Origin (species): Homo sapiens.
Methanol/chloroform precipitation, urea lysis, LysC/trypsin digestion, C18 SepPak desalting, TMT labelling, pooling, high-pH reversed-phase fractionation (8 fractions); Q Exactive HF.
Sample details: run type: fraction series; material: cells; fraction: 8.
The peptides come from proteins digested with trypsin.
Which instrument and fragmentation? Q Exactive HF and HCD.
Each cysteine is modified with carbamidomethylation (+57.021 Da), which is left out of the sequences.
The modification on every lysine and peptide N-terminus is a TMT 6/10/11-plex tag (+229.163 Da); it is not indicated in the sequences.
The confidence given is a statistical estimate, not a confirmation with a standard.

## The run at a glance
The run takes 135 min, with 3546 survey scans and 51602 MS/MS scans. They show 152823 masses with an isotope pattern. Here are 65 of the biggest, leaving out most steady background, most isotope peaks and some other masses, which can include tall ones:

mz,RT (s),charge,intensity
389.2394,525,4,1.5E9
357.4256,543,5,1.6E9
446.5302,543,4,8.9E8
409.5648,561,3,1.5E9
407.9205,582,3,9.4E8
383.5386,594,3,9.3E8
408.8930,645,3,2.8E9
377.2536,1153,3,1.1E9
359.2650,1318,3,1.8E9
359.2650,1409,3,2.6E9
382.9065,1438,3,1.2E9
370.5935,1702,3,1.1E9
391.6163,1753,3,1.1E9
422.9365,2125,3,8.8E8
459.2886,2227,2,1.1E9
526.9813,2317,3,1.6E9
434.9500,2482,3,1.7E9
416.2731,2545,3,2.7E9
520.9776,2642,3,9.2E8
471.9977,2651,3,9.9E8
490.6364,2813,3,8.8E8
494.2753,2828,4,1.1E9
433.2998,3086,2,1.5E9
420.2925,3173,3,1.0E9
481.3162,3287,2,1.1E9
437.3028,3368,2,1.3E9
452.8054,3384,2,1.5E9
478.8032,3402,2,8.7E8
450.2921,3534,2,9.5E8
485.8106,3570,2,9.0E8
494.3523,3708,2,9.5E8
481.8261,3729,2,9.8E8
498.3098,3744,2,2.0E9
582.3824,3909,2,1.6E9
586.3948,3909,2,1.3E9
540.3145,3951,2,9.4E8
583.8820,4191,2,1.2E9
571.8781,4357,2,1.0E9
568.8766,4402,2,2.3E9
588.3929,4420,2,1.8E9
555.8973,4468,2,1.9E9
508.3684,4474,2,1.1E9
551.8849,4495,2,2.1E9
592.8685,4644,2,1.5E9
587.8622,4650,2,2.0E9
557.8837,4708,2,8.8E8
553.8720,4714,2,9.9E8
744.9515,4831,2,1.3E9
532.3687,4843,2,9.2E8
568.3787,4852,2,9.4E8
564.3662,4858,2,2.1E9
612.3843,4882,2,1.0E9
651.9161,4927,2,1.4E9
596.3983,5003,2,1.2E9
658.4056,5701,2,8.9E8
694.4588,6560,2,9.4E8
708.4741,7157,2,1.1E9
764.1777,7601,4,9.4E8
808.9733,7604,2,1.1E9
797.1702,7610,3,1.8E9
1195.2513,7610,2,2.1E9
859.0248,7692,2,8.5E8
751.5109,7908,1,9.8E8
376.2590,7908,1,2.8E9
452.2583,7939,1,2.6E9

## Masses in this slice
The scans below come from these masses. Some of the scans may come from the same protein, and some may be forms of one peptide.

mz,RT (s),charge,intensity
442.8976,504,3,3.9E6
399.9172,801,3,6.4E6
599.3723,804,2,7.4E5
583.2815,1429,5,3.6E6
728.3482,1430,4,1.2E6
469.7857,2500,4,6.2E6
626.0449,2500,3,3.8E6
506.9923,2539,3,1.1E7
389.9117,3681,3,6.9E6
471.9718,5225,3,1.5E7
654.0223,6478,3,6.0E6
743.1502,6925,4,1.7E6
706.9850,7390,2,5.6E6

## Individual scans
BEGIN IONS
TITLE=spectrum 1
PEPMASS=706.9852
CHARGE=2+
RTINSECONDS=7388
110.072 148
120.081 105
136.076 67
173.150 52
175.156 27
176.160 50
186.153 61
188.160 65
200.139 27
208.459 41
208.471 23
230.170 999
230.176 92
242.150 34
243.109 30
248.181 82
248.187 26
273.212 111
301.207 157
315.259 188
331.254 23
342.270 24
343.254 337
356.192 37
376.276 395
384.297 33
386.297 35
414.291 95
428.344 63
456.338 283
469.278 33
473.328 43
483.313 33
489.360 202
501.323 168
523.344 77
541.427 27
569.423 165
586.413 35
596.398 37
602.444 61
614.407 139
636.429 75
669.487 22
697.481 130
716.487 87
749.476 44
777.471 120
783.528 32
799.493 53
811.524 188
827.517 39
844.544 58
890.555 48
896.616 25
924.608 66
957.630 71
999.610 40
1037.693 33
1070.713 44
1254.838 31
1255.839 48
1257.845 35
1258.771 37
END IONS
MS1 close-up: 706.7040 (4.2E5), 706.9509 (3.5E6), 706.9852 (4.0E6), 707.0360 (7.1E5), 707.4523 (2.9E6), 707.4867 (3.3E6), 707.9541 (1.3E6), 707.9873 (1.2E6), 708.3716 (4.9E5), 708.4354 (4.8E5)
Identified fragments:
  376.276 y1+ +K
  489.360 y2+ +I
  602.444 y3+ +L
  716.487 y4+ +N
  844.544 y5+ +Q
  957.630 y6+ +I
  1070.713 y7+ +L
  343.254 b1+ +I
  456.338 b2+ +L
  569.423 b3+ +I
  697.481 b4+ +Q
  811.524 b5+ +N
  924.608 b6+ +L
  1037.693 b7+ +I
  827.517 y5-NH3+
  315.259 a1+
  428.344 a2+
  541.427 a3+
  669.487 a4+
  783.528 a5+
  896.616 a6+
  242.150 int(IQ)
  243.109 int(QN)
  356.192 int(IQN)
  469.278 int(LIQN)
  230.170 cleaved tag
Leading candidate: ILIQNLIK
Match probability: 65%
Also possible: ILLQNLLK (25%); LLLQNILK (10%)
From: Dystonin (DST, Q03001) (or a close relative)

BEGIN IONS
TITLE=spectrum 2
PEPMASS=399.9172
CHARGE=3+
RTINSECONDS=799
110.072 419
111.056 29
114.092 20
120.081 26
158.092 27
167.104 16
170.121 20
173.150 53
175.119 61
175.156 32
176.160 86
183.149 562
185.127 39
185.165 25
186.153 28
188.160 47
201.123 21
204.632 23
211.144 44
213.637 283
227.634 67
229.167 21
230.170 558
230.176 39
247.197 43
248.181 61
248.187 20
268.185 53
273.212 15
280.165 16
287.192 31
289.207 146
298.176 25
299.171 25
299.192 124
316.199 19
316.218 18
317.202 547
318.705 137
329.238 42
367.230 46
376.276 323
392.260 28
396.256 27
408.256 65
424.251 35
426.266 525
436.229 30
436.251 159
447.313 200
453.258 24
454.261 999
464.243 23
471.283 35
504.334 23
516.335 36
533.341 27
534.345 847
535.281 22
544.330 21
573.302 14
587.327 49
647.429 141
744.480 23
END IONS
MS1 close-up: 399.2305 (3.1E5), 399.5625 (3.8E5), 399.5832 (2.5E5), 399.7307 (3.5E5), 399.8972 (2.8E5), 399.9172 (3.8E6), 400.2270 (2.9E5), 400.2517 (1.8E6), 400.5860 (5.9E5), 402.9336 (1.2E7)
Identified fragments:
  376.276 y1+ +K
  447.313 y2+ +A
  534.345 y3+ +S
  647.429 y4+ +I
  744.480 y5+ +P
  317.202 b1+ +S
  454.261 b2+ +H
  227.634 b2++
  516.335 y3-H2O+
  436.251 b2-H2O+
  289.207 a1+
  426.266 a2+
  183.149 int(PI-CO)
  201.123 int(IS)
  211.144 int(PI)
  280.165 int(PIS-H2O)
  298.176 int(PIS)
  110.072 immonium H
  230.170 cleaved tag
Leading candidate: SHPISAK
Match probability: 99%
Also possible: none close
From: Dystonin (DST, Q03001)

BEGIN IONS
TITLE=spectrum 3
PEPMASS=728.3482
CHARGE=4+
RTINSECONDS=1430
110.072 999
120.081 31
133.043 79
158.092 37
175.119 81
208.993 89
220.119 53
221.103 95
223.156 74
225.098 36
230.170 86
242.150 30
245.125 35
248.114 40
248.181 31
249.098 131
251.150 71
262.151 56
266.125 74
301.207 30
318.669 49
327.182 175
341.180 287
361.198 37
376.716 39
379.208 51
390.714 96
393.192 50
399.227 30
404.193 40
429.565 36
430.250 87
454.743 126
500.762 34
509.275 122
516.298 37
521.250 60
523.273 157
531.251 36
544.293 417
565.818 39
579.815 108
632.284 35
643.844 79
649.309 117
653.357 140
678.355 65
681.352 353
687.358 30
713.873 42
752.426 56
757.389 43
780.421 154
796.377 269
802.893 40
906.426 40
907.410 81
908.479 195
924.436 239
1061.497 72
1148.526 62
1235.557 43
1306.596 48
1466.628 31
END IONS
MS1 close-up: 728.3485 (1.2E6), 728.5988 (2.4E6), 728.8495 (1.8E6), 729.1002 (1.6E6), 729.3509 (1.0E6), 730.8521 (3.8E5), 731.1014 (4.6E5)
Identified fragments:
  175.119 y1+ +R
  262.151 y2+ +S
  393.192 y3+ +M
  521.250 y4+ +Q
  649.309 y5+ +Q
  796.377 y6+ +F
  924.436 y7+ +Q
  1061.497 y8+ +H
  531.251 y8++
  1148.526 y9+ +S
  1235.557 y10+ +S
  1306.596 y11+ +A
  1466.628 y12+ +C
  301.207 b1+ +A
  430.250 b2+ +E
  544.293 b3+ +N
  681.352 b4+ +H
  341.180 b4++
  780.421 b5+ +V
  390.714 b5++
  908.479 b6+ +Q
  454.743 b6++
  523.273 b7++ +H
  579.815 b8++ +L
  643.844 b9++ +Q
  429.565 b9+++
  687.358 b10++ +S
  802.893 b12++ +AC
  158.092 y1-NH3+
  245.125 y2-NH3+
  632.284 y5-NH3+
  906.426 y7-H2O+
  907.410 y7-NH3+
  678.355 b10-H2O++
  713.873 b11-H2O++
  516.298 a3+
  653.357 a4+
  752.426 a5+
  223.156 int(HL-CO)
  225.098 int(SH)
  242.150 int(LQ)
  251.150 int(HL)
  266.125 int(QH)
  379.208 int(QHL)
  404.193 int(QFQ)
  110.072 immonium H
  120.081 immonium F
  133.043 immonium C(cam)
  230.170 cleaved tag
Leading candidate: AENHVQHLQSACASSHQFQQMSR
Match probability: 99%
Also possible: none close
From: Dystonin (DST, Q03001)

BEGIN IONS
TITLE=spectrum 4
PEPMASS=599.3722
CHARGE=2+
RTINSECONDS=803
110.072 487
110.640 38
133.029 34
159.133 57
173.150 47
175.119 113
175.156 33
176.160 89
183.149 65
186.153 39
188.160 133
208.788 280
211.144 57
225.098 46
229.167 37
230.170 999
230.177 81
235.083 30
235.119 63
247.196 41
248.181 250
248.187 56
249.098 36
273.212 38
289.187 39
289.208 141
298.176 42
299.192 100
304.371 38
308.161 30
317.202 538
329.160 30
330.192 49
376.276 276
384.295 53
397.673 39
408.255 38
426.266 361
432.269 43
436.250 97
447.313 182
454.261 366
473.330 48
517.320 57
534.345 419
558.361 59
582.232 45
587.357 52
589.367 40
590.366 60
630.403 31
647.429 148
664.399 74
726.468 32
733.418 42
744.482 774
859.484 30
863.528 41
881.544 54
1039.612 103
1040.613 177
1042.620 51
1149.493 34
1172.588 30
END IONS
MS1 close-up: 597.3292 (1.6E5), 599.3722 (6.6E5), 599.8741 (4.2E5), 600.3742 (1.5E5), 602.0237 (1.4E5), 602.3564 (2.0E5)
Same neutral mass as scan 2, at another charge and at about the same time. The peaks in common include that scan's b1+, b2+, y1+, y2+, y3+, y4+ and y5+.
Identified fragments:
  376.276 y1+ +K
  447.313 y2+ +A
  534.345 y3+ +S
  647.429 y4+ +I
  744.482 y5+ +P
  881.544 y6+ +H
  317.202 b1+ +S
  454.261 b2+ +H
  664.399 b4+ +PI
  517.320 y3-NH3+
  630.403 y4-NH3+
  726.468 y5-H2O+
  863.528 y6-H2O+
  432.269 y6-H2O++
  436.250 b2-H2O+
  733.418 b5-H2O+
  289.208 a1+
  426.266 a2+
  590.366 precursor-H2O++
  183.149 int(PI-CO)
  211.144 int(PI)
  235.119 int(HP)
  298.176 int(PIS)
  110.072 immonium H
  230.170 cleaved tag
Leading candidate: SHPISAK
Match probability: 99%
Also possible: none close
From: Dystonin (DST, Q03001)

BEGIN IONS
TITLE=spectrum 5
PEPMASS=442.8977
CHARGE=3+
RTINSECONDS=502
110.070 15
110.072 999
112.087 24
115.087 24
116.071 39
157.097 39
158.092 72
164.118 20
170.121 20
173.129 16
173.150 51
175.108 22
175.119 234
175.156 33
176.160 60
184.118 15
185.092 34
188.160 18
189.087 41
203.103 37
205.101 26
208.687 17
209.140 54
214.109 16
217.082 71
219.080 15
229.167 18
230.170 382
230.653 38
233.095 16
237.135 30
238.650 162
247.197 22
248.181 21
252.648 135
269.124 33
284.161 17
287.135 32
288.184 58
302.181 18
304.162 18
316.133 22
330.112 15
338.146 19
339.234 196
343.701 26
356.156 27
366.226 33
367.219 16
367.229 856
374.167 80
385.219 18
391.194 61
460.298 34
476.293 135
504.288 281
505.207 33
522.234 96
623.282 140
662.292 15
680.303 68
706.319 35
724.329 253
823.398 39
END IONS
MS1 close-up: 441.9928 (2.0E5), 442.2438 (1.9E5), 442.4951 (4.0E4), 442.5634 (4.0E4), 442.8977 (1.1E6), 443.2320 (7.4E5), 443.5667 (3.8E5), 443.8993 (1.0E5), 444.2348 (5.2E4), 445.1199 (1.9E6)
Identified fragments:
  175.119 y1+ +R
  304.162 y2+ +E
  391.194 y3+ +S
  522.234 y4+ +M
  623.282 y5+ +T
  724.329 y6+ +T
  823.398 y7+ +V
  367.229 b1+ +H
  184.118 b1++
  504.288 b2+ +H
  252.648 b2++
  302.181 b3++ +V
  158.092 y1-NH3+
  287.135 y2-NH3+
  374.167 y3-NH3+
  505.207 y4-NH3+
  706.319 y6-H2O+
  343.701 b4-H2O++
  339.234 a1+
  476.293 a2+
  175.108 int(TT-CO)
  185.092 int(TT-H2O)
  189.087 int(SE-CO)
  203.103 int(TT)
  205.101 int(TM-CO)
  209.140 int(HV-CO)
  217.082 int(SE)
  219.080 int(MS)
  233.095 int(TM)
  237.135 int(HV)
  110.072 immonium H
  112.087 immonium R-NH3
  230.170 cleaved tag
Leading candidate: HHVTTMSER
Match probability: 99%
Also possible: none close
From: Dystonin (DST, Q03001)

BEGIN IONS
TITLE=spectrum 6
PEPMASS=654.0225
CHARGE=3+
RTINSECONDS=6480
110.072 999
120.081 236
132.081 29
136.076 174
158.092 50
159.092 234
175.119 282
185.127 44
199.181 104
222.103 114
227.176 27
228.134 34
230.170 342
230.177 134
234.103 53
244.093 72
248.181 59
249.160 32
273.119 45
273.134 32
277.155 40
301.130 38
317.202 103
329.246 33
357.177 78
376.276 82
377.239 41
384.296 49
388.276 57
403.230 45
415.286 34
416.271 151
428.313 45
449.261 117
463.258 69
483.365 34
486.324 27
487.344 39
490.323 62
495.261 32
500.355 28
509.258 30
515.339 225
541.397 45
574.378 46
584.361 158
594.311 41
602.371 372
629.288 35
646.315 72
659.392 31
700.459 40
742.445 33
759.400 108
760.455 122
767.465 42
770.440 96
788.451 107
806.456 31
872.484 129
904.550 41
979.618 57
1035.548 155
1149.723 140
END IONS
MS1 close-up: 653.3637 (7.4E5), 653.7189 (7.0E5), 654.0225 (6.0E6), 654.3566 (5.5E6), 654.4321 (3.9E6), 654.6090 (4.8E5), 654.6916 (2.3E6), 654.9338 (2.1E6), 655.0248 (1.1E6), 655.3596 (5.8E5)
Identified fragments:
  175.119 y1+ +R
  403.230 y3+ +ID
  646.315 y5+ +NE
  759.400 y6+ +I
  872.484 y7+ +L
  1035.548 y8+ +Y
  317.202 b1+ +S
  416.271 b2+ +V
  515.339 b3+ +V
  602.371 b4+ +S
  788.451 b5+ +W
  463.258 b6++ +H
  158.092 y1-NH3+
  273.119 y2-NH3+
  629.288 y5-NH3+
  584.361 b4-H2O+
  770.440 b5-H2O+
  388.276 a2+
  487.344 a3+
  574.378 a4+
  760.455 a5+
  199.181 int(LI-CO)
  227.176 int(LI)
  228.134 int(IN)
  244.093 int(NE)
  249.160 int(YL-CO)
  273.134 int(HY-CO)
  277.155 int(YL)
  301.130 int(HY)
  357.177 int(INE)
  110.072 immonium H
  136.076 immonium Y
  159.092 immonium W
  230.170 cleaved tag
Leading candidate: SVVSWHYLINEIDR
Match probability: 99%
Also possible: none close
From: Dystonin (DST, Q03001)

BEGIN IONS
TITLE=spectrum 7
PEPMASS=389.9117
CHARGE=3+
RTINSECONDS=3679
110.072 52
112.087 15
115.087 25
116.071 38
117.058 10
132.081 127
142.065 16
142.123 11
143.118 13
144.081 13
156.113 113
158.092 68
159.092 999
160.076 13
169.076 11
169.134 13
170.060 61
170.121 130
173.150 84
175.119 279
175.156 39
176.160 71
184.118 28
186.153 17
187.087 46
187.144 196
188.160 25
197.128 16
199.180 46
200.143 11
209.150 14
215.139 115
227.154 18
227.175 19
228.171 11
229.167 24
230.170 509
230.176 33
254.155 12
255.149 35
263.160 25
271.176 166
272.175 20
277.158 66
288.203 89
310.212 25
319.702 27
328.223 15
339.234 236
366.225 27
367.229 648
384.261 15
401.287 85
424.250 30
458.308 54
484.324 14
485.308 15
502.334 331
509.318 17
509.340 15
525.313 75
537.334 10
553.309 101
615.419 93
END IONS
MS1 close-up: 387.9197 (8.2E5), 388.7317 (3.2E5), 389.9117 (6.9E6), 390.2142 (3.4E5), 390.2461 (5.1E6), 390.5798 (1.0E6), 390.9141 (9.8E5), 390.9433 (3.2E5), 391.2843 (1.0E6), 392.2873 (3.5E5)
Identified fragments:
  175.119 y1+ +R
  288.203 y2+ +I
  401.287 y3+ +I
  502.334 y4+ +T
  615.419 y5+ +I
  367.229 b1+ +H
  184.118 b1++
  553.309 b2+ +W
  277.158 b2++
  158.092 y1-NH3+
  271.176 y2-NH3+
  384.261 y3-NH3+
  484.324 y4-H2O+
  485.308 y4-NH3+
  339.234 a1+
  525.313 a2+
  187.144 int(IT-CO)
  197.128 int(IT-H2O)
  199.180 int(II-CO)
  215.139 int(IT)
  227.175 int(II)
  310.212 int(ITI-H2O)
  328.223 int(ITI)
  110.072 immonium H
  112.087 immonium R-NH3
  159.092 immonium W
  230.170 cleaved tag
Leading candidate: HWITIIR
Match probability: 99%
Also possible: none close
From: Dystonin (DST, Q03001) (or a close relative)

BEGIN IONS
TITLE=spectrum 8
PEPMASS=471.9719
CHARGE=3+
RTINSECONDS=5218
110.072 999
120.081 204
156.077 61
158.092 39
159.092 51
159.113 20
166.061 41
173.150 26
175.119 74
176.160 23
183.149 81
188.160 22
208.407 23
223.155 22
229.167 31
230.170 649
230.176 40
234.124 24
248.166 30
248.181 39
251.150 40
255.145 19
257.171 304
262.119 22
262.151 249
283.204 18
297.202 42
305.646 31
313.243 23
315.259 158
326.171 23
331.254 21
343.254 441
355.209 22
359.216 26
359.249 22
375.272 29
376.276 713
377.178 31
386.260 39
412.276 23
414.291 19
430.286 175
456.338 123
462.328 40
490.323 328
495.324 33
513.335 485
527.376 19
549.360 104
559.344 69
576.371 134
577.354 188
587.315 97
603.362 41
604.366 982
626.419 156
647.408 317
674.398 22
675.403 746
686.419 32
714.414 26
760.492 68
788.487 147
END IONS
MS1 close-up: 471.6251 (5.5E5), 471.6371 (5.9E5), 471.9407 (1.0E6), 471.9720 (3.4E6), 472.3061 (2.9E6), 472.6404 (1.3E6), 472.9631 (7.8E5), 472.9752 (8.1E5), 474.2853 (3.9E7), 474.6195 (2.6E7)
Identified fragments:
  376.276 y1+ +K
  513.335 y2+ +H
  257.171 y2++
  626.419 y3+ +I
  343.254 b1+ +L
  490.323 b2+ +F
  604.366 b3+ +N
  675.403 b4+ +A
  788.487 b5+ +I
  359.249 y1-NH3+
  495.324 y2-H2O+
  315.259 a1+
  462.328 a2+
  576.371 a3+
  647.408 a4+
  760.492 a5+
  223.155 int(IH-CO)
  234.124 int(FN-CO)
  251.150 int(IH)
  262.119 int(FN)
  110.072 immonium H
  120.081 immonium F
  230.170 cleaved tag
Leading candidate: LFNAIIHK
Match probability: 99%
Also possible: none close
From: Dystonin (DST, Q03001)

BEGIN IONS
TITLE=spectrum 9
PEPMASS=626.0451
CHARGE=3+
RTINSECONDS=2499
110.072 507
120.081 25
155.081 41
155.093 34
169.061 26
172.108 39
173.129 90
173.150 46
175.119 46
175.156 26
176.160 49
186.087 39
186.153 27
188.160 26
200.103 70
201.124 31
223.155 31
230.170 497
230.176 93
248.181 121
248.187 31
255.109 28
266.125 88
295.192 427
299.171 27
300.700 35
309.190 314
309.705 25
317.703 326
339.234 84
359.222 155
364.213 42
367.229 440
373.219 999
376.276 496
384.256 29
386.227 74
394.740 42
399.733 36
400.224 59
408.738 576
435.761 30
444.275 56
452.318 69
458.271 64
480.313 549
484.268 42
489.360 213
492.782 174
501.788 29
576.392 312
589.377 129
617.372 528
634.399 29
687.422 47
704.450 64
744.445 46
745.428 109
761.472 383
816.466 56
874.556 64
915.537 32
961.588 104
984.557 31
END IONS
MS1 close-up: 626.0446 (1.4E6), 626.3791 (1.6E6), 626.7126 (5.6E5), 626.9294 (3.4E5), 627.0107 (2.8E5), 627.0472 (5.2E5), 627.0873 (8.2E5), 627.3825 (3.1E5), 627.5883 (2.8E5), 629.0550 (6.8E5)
Identified fragments:
  376.276 y1+ +K
  489.360 y2+ +L
  576.392 y3+ +S
  704.450 y4+ +Q
  761.472 y5+ +G
  874.556 y6+ +I
  961.588 y7+ +S
  367.229 b1+ +H
  480.313 b2+ +L
  617.372 b3+ +H
  309.190 b3++
  745.428 b4+ +Q
  373.219 b4++
  816.466 b5+ +A
  408.738 b5++
  915.537 b6+ +V
  458.271 b6++
  501.788 b7++ +S
  687.422 y4-NH3+
  744.445 y5-NH3+
  364.213 b4-H2O++
  399.733 b5-H2O++
  400.224 b5-NH3++
  984.557 b7-H2O+
  492.782 b7-H2O++
  339.234 a1+
  452.318 a2+
  589.377 a3+
  172.108 int(QA-CO)
  173.129 int(SI-CO)
  186.087 int(GQ)
  200.103 int(QA)
  201.124 int(SI)
  266.125 int(HQ)
  299.171 int(QAV)
  110.072 immonium H
  230.170 cleaved tag
Leading candidate: HLHQAVSIGQSLK
Match probability: 99%
Also possible: none close
From: Dystonin (DST, Q03001)

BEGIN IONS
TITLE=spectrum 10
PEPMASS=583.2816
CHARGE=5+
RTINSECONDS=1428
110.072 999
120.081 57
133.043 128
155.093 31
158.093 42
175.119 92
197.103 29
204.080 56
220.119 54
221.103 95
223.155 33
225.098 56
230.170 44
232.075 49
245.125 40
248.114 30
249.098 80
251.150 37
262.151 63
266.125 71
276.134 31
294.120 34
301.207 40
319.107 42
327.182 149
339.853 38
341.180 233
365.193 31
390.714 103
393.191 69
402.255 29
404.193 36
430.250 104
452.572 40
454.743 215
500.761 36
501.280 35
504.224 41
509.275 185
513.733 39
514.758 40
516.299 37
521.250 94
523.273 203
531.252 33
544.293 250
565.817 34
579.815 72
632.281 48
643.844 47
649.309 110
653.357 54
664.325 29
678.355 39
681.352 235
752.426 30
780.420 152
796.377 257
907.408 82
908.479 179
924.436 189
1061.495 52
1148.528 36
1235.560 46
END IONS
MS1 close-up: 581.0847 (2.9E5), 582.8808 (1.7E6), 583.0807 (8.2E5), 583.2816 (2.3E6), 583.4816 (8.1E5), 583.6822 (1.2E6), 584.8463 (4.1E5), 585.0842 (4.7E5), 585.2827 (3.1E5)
Identified fragments:
  175.119 y1+ +R
  262.151 y2+ +S
  393.191 y3+ +M
  521.250 y4+ +Q
  649.309 y5+ +Q
  796.377 y6+ +F
  924.436 y7+ +Q
  1061.495 y8+ +H
  531.252 y8++
  1148.528 y9+ +S
  1235.560 y10+ +S
  301.207 b1+ +A
  430.250 b2+ +E
  544.293 b3+ +N
  681.352 b4+ +H
  341.180 b4++
  780.420 b5+ +V
  390.714 b5++
  908.479 b6+ +Q
  454.743 b6++
  523.273 b7++ +H
  579.815 b8++ +L
  643.844 b9++ +Q
  158.093 y1-NH3+
  245.125 y2-NH3+
  504.224 y4-NH3+
  632.281 y5-NH3+
  907.408 y7-NH3+
  664.325 b4-NH3+
  514.758 b7-NH3++
  678.355 b10-H2O++
  402.255 a2+
  516.299 a3+
  653.357 a4+
  752.426 a5+
  197.103 int(SH-CO)
  204.080 int(AC-CO)
  223.155 int(HL-CO)
  225.098 int(SH)
  232.075 int(AC)
  251.150 int(HL)
  266.125 int(QH)
  276.134 int(QF)
  319.107 int(SAC)
  365.193 int(HVQ)
  404.193 int(QFQ)
  110.072 immonium H
  120.081 immonium F
  133.043 immonium C(cam)
  230.170 cleaved tag
Leading candidate: AENHVQHLQSACASSHQFQQMSR as its M+2 isotope
Match probability: 99%
Also possible: none close
From: Dystonin (DST, Q03001)

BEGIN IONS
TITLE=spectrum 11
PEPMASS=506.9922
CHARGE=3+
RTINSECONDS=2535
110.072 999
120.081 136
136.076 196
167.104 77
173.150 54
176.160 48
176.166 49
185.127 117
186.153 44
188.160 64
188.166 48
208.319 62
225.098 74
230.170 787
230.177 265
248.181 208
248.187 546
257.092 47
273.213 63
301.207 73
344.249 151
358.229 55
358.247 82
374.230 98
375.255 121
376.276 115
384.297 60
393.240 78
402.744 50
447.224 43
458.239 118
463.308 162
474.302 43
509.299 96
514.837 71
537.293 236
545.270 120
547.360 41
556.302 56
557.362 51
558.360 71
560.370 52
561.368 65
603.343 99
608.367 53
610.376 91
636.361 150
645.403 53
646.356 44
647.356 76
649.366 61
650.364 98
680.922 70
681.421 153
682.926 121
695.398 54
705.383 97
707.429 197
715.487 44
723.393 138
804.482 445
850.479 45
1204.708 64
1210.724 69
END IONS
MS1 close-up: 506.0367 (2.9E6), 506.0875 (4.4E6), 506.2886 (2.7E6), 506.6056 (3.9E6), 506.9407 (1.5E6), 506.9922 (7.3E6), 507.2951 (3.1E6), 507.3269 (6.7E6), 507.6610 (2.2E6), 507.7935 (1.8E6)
Identified fragments:
  376.276 y1+ +K
  463.308 y2+ +S
  610.376 y3+ +F
  707.429 y4+ +P
  804.482 y5+ +P
  402.744 y5++
  301.207 b1+ +A
  358.229 b2+ +G
  715.487 b3+ +K
  358.247 b3++
  273.213 a1+
  120.081 immonium F
  230.170 cleaved tag
Leading candidate: AGKPPFSK
Match probability: 99%
Also possible: none close
From: Dystonin (DST, Q03001)

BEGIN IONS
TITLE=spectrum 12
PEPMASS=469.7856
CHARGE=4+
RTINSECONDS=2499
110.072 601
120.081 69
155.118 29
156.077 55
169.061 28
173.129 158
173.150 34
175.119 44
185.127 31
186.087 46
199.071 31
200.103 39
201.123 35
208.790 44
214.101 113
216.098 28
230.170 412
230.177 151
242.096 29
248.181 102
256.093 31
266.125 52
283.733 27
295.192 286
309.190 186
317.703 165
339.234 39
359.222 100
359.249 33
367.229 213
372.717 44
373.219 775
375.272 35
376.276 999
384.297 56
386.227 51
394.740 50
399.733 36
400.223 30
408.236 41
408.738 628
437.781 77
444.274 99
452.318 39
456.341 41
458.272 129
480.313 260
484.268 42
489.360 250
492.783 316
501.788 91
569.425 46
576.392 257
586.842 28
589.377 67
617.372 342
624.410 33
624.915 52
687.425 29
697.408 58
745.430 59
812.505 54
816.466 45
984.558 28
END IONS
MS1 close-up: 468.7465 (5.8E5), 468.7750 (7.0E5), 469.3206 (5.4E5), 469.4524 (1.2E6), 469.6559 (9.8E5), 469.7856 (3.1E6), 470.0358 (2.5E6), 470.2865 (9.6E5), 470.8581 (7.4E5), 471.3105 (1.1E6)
The same neutral mass as scan 9, in a different charge state and at about the same time. Shared peaks include scan 9's b4++, b5+, b5++, b6++, b7++, y1+, y2+ and y3+.
Identified fragments:
  376.276 y1+ +K
  489.360 y2+ +L
  576.392 y3+ +S
  437.781 y6++ +IGQ
  367.229 b1+ +H
  480.313 b2+ +L
  617.372 b3+ +H
  309.190 b3++
  745.430 b4+ +Q
  373.219 b4++
  816.466 b5+ +A
  408.738 b5++
  458.272 b6++ +V
  501.788 b7++ +S
  586.842 b9++ +IG
  359.249 y1-NH3+
  687.425 y4-NH3+
  399.733 b5-H2O++
  400.223 b5-NH3++
  984.558 b7-H2O+
  492.783 b7-H2O++
  339.234 a1+
  452.318 a2+
  589.377 a3+
  173.129 int(SI-CO)
  186.087 int(GQ)
  200.103 int(QA)
  201.123 int(SI)
  216.098 int(QS)
  266.125 int(HQ)
  110.072 immonium H
  230.170 cleaved tag
Leading candidate: HLHQAVSIGQSLK
Match probability: 99%
Also possible: none close
From: Dystonin (DST, Q03001)

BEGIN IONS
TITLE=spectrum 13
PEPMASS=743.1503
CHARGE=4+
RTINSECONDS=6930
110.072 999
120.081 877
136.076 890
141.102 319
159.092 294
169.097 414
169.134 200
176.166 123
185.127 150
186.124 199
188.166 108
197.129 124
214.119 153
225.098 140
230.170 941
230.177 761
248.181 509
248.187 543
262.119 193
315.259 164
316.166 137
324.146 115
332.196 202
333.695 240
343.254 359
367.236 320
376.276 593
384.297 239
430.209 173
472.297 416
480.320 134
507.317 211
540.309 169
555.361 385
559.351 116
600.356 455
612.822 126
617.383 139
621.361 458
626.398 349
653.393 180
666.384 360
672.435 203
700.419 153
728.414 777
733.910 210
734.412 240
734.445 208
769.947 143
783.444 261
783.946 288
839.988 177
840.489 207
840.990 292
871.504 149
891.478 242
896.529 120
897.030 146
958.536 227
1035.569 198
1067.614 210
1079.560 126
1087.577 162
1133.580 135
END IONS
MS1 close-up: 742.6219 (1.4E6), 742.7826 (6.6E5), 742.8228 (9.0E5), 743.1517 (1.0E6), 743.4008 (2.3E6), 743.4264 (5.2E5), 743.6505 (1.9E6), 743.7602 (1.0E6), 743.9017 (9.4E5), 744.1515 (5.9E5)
Identified fragments:
  376.276 y1+ +K
  507.317 y2+ +M
  621.361 y3+ +N
  734.445 y4+ +I
  871.504 y5+ +H
  958.536 y6+ +S
  1087.577 y7+ +E
  612.822 y8++ +H
  343.254 b1+ +I
  472.297 b2+ +E
  600.356 b3+ +Q
  728.414 b4+ +Q
  891.478 b5+ +Y
  1133.580 b7+ +QN
  315.259 a1+
  700.419 a4+
  110.072 immonium H
  136.076 immonium Y
  159.092 immonium W
  230.170 cleaved tag
Leading candidate: IEQQYQNVLTLWHESHINMK
Match probability: 99%
Also possible: none close
From: Dystonin (DST, Q03001)

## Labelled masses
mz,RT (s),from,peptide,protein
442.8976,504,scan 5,HHVTTMSER,DST
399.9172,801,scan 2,SHPISAK,DST
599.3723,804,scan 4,SHPISAK,DST
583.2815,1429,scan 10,AENHVQHLQSACASSHQFQQMSR as its M+2 isotope,DST
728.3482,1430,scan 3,AENHVQHLQSACASSHQFQQMSR,DST
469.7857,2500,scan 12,HLHQAVSIGQSLK,DST
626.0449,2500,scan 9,HLHQAVSIGQSLK,DST
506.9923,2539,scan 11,AGKPPFSK,DST
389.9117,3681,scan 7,HWITIIR,DST (or a close relative)
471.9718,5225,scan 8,LFNAIIHK,DST
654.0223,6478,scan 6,SVVSWHYLINEIDR,DST
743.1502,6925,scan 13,IEQQYQNVLTLWHESHINMK,DST
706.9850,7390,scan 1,ILIQNLIK (I or L uncertain),DST (or a close relative)

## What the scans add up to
- Scans 1, 2, 3, 4, 5, 6, 7, 8, 9, 10, 11, 12 and 13: 10 peptides of Dystonin (DST, Q03001). These scans cover residues 185-192, 289-297, 955-988, 1466-1473, 3173-3180, 4834-4856, 4872-4878, 5557-5569 and 7003-7009 of its 7570 residues. 2 of the peptides could also come from a close relative.